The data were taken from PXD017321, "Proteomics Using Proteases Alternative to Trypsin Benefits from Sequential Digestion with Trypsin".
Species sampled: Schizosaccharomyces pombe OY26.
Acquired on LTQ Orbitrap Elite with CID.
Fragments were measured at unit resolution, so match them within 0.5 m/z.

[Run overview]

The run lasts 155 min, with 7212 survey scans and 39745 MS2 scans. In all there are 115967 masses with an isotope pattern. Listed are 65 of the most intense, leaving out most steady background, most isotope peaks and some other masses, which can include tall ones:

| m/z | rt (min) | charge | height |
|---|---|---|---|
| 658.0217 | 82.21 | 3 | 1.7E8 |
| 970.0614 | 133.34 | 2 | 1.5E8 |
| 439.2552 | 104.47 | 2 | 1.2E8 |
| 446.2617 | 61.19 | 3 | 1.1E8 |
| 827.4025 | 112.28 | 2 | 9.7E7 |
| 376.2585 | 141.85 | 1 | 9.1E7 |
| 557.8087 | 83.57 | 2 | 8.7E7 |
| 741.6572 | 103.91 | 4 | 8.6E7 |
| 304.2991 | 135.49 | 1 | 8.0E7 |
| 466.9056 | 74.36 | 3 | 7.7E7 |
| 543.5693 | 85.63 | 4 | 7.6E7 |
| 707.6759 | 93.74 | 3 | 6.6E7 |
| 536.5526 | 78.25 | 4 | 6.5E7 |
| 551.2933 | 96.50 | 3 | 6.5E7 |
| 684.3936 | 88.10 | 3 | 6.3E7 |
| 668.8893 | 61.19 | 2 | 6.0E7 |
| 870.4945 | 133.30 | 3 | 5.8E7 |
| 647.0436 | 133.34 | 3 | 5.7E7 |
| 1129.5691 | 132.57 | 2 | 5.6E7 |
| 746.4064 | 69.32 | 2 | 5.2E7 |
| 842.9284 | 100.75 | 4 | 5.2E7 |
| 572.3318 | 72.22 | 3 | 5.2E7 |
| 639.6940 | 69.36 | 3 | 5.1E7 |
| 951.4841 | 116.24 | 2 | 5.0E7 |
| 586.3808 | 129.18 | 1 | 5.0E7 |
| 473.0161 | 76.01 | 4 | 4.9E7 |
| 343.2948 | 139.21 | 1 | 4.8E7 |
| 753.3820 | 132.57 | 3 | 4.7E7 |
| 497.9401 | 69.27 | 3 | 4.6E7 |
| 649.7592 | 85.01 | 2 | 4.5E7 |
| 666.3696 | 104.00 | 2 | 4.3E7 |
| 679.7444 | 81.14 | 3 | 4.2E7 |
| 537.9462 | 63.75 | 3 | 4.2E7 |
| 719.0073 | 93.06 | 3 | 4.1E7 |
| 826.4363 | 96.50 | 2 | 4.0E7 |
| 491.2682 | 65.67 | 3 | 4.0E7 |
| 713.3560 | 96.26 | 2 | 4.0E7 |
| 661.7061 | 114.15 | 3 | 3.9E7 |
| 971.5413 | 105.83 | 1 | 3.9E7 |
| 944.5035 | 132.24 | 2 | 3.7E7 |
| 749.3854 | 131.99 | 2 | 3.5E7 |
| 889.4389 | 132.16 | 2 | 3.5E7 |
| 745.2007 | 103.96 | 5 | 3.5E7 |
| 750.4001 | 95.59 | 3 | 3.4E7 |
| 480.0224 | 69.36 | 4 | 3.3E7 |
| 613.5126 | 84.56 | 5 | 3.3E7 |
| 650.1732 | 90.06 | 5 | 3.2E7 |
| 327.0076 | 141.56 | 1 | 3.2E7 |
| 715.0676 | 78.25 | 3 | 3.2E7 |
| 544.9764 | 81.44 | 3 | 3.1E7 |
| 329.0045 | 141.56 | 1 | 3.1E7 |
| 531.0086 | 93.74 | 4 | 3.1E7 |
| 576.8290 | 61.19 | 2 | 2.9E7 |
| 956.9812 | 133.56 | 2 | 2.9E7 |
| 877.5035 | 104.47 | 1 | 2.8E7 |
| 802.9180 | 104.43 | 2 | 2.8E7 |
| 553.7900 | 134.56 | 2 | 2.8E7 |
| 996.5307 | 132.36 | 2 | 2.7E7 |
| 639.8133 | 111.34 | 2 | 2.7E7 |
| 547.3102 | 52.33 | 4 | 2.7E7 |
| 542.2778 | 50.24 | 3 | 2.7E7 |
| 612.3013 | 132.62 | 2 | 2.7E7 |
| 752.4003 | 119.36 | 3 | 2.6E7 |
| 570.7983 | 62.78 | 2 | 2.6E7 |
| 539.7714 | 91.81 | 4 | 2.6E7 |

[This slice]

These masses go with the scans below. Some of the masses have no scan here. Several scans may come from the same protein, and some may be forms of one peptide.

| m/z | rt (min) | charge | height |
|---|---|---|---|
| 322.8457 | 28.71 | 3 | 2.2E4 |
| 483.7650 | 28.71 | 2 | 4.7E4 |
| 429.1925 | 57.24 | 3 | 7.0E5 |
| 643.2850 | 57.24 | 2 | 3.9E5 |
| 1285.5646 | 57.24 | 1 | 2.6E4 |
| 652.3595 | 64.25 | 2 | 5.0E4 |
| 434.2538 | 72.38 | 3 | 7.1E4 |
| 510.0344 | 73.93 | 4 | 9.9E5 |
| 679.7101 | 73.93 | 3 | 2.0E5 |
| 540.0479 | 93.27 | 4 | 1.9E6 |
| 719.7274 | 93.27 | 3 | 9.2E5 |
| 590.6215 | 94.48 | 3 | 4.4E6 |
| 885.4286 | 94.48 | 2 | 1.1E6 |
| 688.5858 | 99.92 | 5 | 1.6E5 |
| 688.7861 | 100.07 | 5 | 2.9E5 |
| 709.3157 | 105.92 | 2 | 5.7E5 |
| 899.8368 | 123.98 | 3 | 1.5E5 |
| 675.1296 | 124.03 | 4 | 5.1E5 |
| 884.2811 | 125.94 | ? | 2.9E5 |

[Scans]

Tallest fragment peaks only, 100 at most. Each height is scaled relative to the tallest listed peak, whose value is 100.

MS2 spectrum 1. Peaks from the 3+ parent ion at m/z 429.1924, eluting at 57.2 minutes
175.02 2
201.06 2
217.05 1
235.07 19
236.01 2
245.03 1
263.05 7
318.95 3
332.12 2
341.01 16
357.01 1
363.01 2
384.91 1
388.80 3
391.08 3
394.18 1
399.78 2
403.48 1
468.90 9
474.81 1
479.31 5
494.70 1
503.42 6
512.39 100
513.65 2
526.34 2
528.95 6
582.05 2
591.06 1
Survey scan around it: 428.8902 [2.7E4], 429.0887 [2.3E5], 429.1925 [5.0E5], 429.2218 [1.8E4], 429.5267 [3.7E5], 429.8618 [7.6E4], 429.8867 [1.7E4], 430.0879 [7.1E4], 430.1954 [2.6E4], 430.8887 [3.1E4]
Proposed sequence: DFSC[+57.0215]LHSTRY - confident, 99%
Annotated peaks: 235.07 (a2) | 263.05 (b2) | 388.80 (y6^2) | 391.08 (y9^3) | 468.90 (y7^2) | 503.42 (y8-H2O^2) | 512.39 (y8^2)

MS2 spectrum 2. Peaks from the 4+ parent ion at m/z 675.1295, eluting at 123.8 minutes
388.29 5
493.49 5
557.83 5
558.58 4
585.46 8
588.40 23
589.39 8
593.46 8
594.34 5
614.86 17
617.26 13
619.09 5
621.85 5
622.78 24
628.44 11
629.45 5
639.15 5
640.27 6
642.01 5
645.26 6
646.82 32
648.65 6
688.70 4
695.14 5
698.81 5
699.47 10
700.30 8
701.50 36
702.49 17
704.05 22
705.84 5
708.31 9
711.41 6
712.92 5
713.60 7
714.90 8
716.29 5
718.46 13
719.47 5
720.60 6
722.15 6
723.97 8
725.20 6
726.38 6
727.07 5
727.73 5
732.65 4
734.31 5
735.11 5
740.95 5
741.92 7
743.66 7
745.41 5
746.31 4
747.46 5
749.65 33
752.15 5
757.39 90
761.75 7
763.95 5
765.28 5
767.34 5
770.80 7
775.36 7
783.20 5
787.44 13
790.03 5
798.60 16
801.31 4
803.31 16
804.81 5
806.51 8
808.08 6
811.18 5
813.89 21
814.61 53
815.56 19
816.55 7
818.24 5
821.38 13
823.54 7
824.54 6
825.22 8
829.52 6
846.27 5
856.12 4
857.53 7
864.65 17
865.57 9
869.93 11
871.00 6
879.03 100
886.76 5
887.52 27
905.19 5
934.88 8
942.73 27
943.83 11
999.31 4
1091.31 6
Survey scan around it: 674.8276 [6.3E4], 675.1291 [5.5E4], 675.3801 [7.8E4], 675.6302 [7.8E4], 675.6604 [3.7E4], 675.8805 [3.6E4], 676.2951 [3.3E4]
Proposed sequence: DMLREALRELIGDNEKLISIGIAK - confident, 99%
Annotated peaks: 388.29 (y4) | 588.40 (y6) | 589.39 (y6 iso1) | 593.46 (y11^2) | 645.26 (b5) | 699.47 (b12^2 or b6-NH3) | 701.50 (y7) | 702.49 (y7 iso1) | 716.29 (b6) | 757.39 (b13^2) | 813.89 (b14^2) | 814.61 (y8) | 815.56 (y8 iso1) | 829.52 (b7) | 942.73 (y9 or b16^2)

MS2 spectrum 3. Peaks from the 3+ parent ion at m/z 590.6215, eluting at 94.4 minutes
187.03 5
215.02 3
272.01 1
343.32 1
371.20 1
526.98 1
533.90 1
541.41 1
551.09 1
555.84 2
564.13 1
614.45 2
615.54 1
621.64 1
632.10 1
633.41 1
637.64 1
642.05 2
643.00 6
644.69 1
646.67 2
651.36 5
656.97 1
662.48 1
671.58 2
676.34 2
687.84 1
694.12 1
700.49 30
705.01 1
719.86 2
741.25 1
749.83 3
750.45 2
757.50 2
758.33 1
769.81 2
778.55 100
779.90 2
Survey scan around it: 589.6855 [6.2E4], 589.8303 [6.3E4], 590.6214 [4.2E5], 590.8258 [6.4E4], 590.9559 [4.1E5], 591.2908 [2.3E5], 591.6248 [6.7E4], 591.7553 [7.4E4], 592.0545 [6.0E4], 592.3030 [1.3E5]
Proposed sequence: DVGVDGSLVEHYPHFV - probable, 90%
Annotated peaks: 187.03 (a2) | 215.02 (b2) | 643.00 (y11^2) | 700.49 (y12^2) | 749.83 (y13^2) | 778.55 (y14^2)

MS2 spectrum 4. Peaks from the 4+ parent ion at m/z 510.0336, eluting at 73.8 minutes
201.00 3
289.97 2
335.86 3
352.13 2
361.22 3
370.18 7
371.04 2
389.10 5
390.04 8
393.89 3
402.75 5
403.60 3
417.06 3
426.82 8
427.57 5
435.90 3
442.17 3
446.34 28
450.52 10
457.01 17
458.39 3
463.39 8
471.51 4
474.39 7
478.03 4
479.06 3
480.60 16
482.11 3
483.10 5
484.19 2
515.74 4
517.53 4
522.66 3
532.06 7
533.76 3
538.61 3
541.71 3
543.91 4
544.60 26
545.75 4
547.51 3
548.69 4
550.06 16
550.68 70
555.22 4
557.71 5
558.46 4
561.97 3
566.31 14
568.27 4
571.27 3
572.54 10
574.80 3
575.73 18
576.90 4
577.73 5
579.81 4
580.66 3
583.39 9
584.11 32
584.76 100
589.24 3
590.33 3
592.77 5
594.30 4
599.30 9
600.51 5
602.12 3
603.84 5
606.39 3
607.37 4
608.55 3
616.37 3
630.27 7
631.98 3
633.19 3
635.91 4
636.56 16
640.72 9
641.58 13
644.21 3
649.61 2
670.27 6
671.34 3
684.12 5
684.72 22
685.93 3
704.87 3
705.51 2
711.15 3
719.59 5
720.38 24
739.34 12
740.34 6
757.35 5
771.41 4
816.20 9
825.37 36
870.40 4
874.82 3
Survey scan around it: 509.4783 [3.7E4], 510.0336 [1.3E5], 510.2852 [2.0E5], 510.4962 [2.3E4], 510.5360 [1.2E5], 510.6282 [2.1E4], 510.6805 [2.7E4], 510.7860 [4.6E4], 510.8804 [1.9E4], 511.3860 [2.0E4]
Proposed sequence: MSAVPIASLYLSTGRAGKKS - confident, 99%
Annotated peaks: 389.10 (b4) | 390.04 (y11^3) | 446.34 (y9^2) | 480.60 (y14^3) | 550.68 (y16^3) | 583.39 (y17^3) | 584.76 (y11^2) | 599.30 (b6) | 640.72 (y12^2) | 670.27 (b7) | 671.34 (b7 iso1) | 684.72 (y13^2) | 720.38 (y14^2) | 739.34 (b8-H2O) | 740.34 (b8-H2O iso1) | 757.35 (b8) | 816.20 (y16-H2O^2) | 825.37 (y16^2) | 870.40 (b9)

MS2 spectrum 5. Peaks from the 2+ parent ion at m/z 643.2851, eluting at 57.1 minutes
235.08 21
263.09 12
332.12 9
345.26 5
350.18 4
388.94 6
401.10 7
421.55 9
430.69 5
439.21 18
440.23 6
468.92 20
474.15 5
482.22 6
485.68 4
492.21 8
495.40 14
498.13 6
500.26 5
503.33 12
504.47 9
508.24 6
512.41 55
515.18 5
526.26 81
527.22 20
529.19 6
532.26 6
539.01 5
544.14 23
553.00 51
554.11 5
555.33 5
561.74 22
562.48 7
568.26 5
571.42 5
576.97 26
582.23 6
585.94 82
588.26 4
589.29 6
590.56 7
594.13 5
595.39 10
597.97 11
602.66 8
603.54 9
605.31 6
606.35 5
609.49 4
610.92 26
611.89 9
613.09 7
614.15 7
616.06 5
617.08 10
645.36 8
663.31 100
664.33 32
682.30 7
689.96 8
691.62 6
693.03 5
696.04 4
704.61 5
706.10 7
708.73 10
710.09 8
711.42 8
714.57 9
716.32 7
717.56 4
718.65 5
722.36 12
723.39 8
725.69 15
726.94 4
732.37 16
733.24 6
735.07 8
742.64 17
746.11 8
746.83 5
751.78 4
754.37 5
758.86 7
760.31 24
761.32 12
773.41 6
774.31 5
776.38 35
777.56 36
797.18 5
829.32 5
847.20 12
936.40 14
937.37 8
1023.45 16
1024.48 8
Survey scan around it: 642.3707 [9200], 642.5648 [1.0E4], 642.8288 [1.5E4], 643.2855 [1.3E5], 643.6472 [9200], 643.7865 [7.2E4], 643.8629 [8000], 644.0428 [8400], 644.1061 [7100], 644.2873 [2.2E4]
Same neutral mass as scan 1, in a different charge state and at about the same time. Recurring here: scan 1's b2, y7^2 and y8^2.
Proposed sequence: DFSC[+57.0215]LHSTRY - confident, 99%
Annotated peaks: 235.08 (a2) | 263.09 (b2) | 332.12 (b3-H2O) | 350.18 (b3) | 439.21 (y3) | 440.23 (y3 iso1) | 468.92 (y7^2) | 482.22 (a4) | 492.21 (b4-H2O) | 508.24 (y4-H2O) | 512.41 (y8^2) | 526.26 (y4) | 527.22 (y4 iso1) | 553.00 (b9^2) | 585.94 (y9^2) | 605.31 (b5-H2O) | 645.36 (y5-H2O) | 663.31 (y5) | 664.33 (y5 iso1) | 760.31 (b6) | 761.32 (b6 iso1) | 776.38 (y6) | 829.32 (b7-H2O) | 847.20 (b7) | 936.40 (y7) | 937.37 (y7 iso1) | 1023.45 (y8) | 1024.48 (y8 iso1)

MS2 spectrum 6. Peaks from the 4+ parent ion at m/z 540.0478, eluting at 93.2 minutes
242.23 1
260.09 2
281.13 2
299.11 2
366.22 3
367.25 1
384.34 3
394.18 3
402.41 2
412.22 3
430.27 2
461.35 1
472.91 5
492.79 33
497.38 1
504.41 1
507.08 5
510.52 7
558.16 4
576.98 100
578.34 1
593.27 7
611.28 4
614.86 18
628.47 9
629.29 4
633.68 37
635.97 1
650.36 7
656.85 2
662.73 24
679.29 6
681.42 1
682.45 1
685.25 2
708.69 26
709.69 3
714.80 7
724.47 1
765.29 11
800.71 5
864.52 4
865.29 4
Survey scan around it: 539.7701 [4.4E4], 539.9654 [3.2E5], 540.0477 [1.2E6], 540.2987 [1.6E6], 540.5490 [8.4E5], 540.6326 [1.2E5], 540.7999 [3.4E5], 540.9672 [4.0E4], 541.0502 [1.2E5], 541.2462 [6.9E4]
Proposed sequence: DGSGIGAALC[+57.0215]ALQAVKEKKGLA - probable, 90%
Annotated peaks: 412.22 (b5-H2O) | 510.52 (y14^3) | 558.16 (b7) | 576.98 (y17^3) | 611.28 (b8-H2O) | 628.47 (y12^2) | 633.68 (y19^3 or b19^3) | 662.73 (y20^3) | 708.69 (y13^2) | 765.29 (y14^2) | 800.71 (y15^2) | 864.52 (y17^2)

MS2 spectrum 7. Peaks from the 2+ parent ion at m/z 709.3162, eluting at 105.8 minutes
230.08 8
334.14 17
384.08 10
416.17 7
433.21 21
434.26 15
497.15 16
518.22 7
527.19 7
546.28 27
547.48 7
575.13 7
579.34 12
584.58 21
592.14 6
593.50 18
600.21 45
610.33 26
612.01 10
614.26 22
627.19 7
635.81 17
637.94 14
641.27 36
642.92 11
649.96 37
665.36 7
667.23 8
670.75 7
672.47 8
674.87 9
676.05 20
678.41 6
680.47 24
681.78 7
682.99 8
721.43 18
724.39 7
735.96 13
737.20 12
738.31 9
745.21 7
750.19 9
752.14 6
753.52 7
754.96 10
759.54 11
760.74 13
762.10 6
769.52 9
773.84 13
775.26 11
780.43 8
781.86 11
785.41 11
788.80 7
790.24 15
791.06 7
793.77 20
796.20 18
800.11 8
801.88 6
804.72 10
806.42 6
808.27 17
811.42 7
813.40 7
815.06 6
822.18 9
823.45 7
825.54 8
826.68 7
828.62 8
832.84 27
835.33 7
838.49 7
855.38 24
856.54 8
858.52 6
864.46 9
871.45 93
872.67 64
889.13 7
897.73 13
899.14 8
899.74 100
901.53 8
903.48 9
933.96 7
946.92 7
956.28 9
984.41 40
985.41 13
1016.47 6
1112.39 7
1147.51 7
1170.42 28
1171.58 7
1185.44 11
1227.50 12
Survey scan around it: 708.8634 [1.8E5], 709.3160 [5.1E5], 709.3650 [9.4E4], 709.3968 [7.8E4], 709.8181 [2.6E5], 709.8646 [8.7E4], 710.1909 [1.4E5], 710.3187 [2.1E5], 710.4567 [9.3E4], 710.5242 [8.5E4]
Proposed sequence: DHMLINMEWGAT - confident, 99%
Annotated peaks: 230.08 (y3-H2O) | 384.08 (b3) | 416.17 (y4-H2O) | 497.15 (b4) | 610.33 (b5) | 649.96 (b11^2) | 724.39 (b6) | 790.24 (y7-H2O) | 791.06 (y7-H2O iso1) | 808.27 (y7) | 855.38 (b7) | 856.54 (b7 iso1) | 984.41 (b8) | 985.41 (b8 iso1) | 1016.47 (y9-H2O) | 1147.51 (y10-H2O) | 1170.42 (b9) | 1171.58 (b9 iso1) | 1227.50 (b10)

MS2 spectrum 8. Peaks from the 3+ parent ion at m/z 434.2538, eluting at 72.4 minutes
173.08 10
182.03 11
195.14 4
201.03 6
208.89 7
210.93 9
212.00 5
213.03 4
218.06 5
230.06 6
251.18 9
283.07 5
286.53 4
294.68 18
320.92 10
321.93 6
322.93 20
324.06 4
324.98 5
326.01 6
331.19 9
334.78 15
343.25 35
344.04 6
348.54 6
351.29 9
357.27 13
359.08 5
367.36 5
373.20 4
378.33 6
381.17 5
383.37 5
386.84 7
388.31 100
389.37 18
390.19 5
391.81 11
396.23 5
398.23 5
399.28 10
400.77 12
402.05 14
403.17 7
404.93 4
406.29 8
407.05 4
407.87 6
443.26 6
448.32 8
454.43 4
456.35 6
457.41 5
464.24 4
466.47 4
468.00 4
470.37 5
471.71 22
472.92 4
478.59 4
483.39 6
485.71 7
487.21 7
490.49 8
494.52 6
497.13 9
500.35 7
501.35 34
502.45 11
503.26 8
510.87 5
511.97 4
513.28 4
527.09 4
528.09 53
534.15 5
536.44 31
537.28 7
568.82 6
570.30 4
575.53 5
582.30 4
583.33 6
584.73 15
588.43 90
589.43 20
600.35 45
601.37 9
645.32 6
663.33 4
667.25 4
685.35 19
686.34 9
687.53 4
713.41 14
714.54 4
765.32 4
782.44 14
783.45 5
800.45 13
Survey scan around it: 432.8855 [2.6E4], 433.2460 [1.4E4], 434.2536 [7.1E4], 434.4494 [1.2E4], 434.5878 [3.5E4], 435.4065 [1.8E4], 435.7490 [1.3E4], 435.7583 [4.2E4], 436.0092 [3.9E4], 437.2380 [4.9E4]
Proposed sequence: DNEKLISIGIAK - confident, 99%
Annotated peaks: 230.06 (b2) | 251.18 (y5^2) | 294.68 (y6^2) | 331.19 (y3 or a3) | 351.29 (y7^2) | 357.27 (b6^2) | 359.08 (b3) | 388.31 (y4) | 389.37 (y4 iso1) | 391.81 (b7-H2O^2) | 400.77 (b7^2) | 448.32 (b8-H2O^2) | 487.21 (b4) | 501.35 (y5) | 502.45 (y5 iso1) | 536.44 (y10^2) | 582.30 (b5-H2O) | 583.33 (b5-NH3) | 588.43 (y6) | 589.43 (y6 iso1) | 600.35 (b5) | 601.37 (b5 iso1) | 713.41 (b6) | 714.54 (b6 iso1) | 782.44 (b7-H2O) | 800.45 (b7)

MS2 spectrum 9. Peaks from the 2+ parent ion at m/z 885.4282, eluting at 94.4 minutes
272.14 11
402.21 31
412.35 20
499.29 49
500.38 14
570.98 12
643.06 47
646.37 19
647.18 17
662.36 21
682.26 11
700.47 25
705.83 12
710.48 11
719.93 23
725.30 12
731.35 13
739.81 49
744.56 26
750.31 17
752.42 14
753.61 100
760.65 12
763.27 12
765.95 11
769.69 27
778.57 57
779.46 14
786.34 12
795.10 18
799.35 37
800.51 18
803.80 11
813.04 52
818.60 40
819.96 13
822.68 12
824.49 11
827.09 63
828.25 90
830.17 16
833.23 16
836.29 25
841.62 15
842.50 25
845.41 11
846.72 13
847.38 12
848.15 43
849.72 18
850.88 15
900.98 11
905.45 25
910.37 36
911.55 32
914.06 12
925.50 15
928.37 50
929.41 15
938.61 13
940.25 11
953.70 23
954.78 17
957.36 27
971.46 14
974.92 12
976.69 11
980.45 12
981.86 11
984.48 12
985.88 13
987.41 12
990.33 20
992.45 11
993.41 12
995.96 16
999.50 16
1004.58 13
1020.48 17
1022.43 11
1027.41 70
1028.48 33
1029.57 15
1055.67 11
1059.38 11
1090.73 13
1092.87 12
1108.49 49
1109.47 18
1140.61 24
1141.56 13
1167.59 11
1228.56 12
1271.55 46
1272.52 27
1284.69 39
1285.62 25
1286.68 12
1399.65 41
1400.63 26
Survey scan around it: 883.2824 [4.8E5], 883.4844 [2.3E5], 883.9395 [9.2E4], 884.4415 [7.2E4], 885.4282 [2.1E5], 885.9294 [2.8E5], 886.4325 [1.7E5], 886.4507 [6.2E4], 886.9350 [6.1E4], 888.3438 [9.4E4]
The same neutral mass as scan 3, in a different charge state and at about the same time. Recurring here: that scan's y11^2, y12^2 and y14^2.
Proposed sequence: DVGVDGSLVEHYPHFV - confident, 99%
Annotated peaks: 272.14 (b3) | 402.21 (y3) | 499.29 (y4) | 500.38 (y4 iso1) | 570.98 (y9^2) | 643.06 (y11^2) | 662.36 (y5) | 700.47 (y12^2) | 725.30 (b8-H2O) | 753.61 (b14^2) | 778.57 (y14^2) | 799.35 (y6) | 800.51 (y6 iso1) | 827.09 (b15^2) | 828.25 (y15^2) | 842.50 (b9) | 910.37 (y7-H2O) | 928.37 (y7) | 929.41 (y7 iso1) | 971.46 (b10) | 1027.41 (y8) | 1028.48 (y8 iso1) | 1108.49 (b11) | 1109.47 (b11 iso1) | 1140.61 (y9) | 1141.56 (y9 iso1) | 1271.55 (b12) | 1272.52 (b12 iso1) | 1284.69 (y11) | 1285.62 (y11 iso1) | 1399.65 (y12) | 1400.63 (y12 iso1)

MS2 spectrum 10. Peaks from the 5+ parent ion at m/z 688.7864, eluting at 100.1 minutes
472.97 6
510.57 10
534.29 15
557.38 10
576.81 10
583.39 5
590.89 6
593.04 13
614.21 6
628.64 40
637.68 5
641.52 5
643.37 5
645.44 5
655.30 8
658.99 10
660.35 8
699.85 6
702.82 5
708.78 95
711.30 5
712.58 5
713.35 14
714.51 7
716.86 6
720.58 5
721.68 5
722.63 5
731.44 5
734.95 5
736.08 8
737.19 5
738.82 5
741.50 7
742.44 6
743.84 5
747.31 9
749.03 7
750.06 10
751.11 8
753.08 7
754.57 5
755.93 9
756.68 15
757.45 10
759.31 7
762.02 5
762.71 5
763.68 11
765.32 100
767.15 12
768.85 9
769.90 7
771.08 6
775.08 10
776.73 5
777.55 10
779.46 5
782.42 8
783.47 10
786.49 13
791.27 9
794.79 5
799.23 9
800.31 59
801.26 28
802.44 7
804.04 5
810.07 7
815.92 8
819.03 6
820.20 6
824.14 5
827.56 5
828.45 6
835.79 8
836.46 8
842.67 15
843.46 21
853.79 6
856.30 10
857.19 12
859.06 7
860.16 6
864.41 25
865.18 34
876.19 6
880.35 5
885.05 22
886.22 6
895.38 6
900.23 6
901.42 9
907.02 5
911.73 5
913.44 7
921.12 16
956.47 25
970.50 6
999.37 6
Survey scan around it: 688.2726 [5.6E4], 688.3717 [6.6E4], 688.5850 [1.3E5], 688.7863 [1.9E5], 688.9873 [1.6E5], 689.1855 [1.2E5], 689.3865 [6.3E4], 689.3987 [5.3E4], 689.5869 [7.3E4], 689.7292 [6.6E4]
Proposed sequence: DNEKLISIGIAKDGSGIGAALC[+57.0215]ALQAVKEKKGLA via the M+1 peak - confident, 98%
Annotated peaks: 593.04 (y11^2) | 628.64 (y12^2) | 645.44 (y6) | 708.78 (y13^2) | 713.35 (b6) | 714.51 (b6 iso1) | 765.32 (y14^2) | 782.42 (b7-H2O) | 783.47 (b7-NH3) | 800.31 (b7 or b16^2) | 864.41 (y17^2) | 885.05 (b18^2) | 913.44 (b8) | 970.50 (b9)

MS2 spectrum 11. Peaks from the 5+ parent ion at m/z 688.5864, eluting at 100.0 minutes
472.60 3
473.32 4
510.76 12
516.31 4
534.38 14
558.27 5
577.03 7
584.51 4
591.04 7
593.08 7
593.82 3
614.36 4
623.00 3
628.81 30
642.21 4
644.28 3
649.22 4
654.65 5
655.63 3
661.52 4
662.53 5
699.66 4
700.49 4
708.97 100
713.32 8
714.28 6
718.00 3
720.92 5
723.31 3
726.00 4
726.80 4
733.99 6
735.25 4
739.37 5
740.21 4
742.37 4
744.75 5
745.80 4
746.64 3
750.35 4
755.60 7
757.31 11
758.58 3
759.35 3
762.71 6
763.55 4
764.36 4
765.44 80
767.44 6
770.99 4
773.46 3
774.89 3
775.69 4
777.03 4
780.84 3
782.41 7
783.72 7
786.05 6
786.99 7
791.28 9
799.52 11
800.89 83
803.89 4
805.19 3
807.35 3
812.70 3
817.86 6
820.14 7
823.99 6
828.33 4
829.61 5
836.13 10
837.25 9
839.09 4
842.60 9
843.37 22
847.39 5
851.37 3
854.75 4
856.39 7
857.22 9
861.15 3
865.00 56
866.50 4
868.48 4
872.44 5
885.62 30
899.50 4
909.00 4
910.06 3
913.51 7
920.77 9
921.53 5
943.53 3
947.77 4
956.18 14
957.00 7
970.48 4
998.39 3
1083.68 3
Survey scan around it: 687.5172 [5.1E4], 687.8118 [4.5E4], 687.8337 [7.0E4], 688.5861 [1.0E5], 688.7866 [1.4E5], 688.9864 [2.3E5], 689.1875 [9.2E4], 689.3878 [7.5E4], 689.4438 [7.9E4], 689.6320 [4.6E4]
Proposed sequence: DNEKLISIGIAKDGSGIGAALC[+57.0215]ALQAVKEKKGLA - confident, 99%
Annotated peaks: 516.31 (y5) | 713.32 (b6) | 765.44 (y14^2) | 773.46 (y7) | 800.89 (y15^2) | 836.13 (y16^2) | 913.51 (b8) | 920.77 (b19^2) | 943.53 (y9) | 956.18 (b20^2) | 970.48 (b9)

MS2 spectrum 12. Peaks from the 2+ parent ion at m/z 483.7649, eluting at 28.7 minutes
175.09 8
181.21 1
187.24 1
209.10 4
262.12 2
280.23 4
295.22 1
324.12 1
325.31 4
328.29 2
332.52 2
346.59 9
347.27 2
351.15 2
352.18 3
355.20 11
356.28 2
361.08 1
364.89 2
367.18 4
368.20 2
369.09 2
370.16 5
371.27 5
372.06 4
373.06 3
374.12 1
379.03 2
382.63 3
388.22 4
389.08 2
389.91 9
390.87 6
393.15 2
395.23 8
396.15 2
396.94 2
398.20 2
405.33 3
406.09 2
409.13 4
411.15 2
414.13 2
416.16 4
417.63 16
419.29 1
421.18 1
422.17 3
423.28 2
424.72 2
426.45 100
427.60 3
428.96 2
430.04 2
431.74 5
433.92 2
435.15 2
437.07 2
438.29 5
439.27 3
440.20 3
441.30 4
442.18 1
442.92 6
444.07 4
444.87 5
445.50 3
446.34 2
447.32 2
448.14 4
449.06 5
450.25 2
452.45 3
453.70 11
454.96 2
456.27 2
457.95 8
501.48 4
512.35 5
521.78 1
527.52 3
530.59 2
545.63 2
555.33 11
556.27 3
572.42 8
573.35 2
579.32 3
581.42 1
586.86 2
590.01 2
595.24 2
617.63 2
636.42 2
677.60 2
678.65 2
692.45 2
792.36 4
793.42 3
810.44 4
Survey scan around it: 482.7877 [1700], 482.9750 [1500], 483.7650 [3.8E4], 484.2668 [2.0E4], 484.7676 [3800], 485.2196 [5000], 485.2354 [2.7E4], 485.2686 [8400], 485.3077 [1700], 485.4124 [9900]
Proposed sequence: DAAHAIGRR - confident, 99%
Annotated peaks: 175.09 (y1) | 355.20 (y6^2) | 371.27 (y3-NH3) | 388.22 (y3) | 395.23 (b4) | 396.15 (b4 iso1) | 426.45 (y8^2) | 555.33 (y5-NH3) | 556.27 (y5-NH3 iso1) | 572.42 (y5) | 573.35 (y5 iso1) | 579.32 (b6)

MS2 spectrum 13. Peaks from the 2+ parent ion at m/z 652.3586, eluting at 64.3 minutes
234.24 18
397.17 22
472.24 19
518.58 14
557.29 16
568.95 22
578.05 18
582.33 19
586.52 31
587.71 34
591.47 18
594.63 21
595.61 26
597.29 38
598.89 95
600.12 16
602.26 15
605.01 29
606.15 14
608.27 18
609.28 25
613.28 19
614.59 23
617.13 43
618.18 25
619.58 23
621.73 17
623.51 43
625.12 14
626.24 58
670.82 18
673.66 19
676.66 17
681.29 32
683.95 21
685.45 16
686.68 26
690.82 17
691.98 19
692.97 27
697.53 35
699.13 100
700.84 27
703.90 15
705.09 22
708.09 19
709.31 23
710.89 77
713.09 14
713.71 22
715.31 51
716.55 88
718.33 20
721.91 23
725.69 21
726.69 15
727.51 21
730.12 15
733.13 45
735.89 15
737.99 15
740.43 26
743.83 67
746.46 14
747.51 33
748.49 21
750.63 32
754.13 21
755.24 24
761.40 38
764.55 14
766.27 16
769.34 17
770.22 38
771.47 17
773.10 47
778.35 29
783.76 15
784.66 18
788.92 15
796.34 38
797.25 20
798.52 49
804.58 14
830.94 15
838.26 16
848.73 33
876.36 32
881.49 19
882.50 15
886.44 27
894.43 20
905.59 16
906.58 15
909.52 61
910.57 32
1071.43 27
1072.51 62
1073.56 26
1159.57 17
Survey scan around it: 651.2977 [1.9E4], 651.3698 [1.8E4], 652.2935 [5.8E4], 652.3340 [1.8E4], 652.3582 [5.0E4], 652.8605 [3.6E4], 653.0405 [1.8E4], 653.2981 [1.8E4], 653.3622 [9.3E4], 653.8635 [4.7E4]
Proposed sequence: no peptide assigned

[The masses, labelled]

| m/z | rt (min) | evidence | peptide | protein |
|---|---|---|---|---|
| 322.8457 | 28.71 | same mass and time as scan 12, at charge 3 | DAAHAIGRR | hxk2 |
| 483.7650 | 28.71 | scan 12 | DAAHAIGRR | hxk2 |
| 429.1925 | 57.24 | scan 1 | DFSC[+57.0215]LHSTRY | hxk2 |
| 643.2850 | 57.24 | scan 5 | DFSC[+57.0215]LHSTRY | hxk2 |
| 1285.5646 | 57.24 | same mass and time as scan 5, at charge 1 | DFSC[+57.0215]LHSTRY | hxk2 |
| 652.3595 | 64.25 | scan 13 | no label | - |
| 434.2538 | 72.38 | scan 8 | DNEKLISIGIAK | hxk2 |
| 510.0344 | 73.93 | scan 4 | MSAVPIASLYLSTGRAGKKS | hxk2 |
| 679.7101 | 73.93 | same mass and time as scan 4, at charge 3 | MSAVPIASLYLSTGRAGKKS | hxk2 |
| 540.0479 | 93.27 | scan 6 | DGSGIGAALC[+57.0215]ALQAVKEKKGLA | hxk2 |
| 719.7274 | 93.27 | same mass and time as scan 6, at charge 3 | DGSGIGAALC[+57.0215]ALQAVKEKKGLA | hxk2 |
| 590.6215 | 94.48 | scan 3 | DVGVDGSLVEHYPHFV | hxk2 |
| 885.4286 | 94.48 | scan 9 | DVGVDGSLVEHYPHFV | hxk2 |
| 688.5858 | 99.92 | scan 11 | DNEKLISIGIAKDGSGIGAALC[+57.0215]ALQAVKEKKGLA | hxk2 |
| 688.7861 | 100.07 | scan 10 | DNEKLISIGIAKDGSGIGAALC[+57.0215]ALQAVKEKKGLA via the M+1 peak | hxk2 |
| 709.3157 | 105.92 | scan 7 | DHMLINMEWGAT | hxk2 |
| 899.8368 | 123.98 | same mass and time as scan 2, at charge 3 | DMLREALRELIGDNEKLISIGIAK | hxk2 |
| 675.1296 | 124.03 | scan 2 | DMLREALRELIGDNEKLISIGIAK | hxk2 |
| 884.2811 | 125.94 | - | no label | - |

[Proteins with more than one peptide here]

- Scans 1, 2, 3, 4, 5, 6, 7, 8, 9, 10, 11 and 12: 9 peptides of Hexokinase-2 (hxk2, P50521). These scans cover residues 245-266, 362-370 and 374-455 of its 455 residues.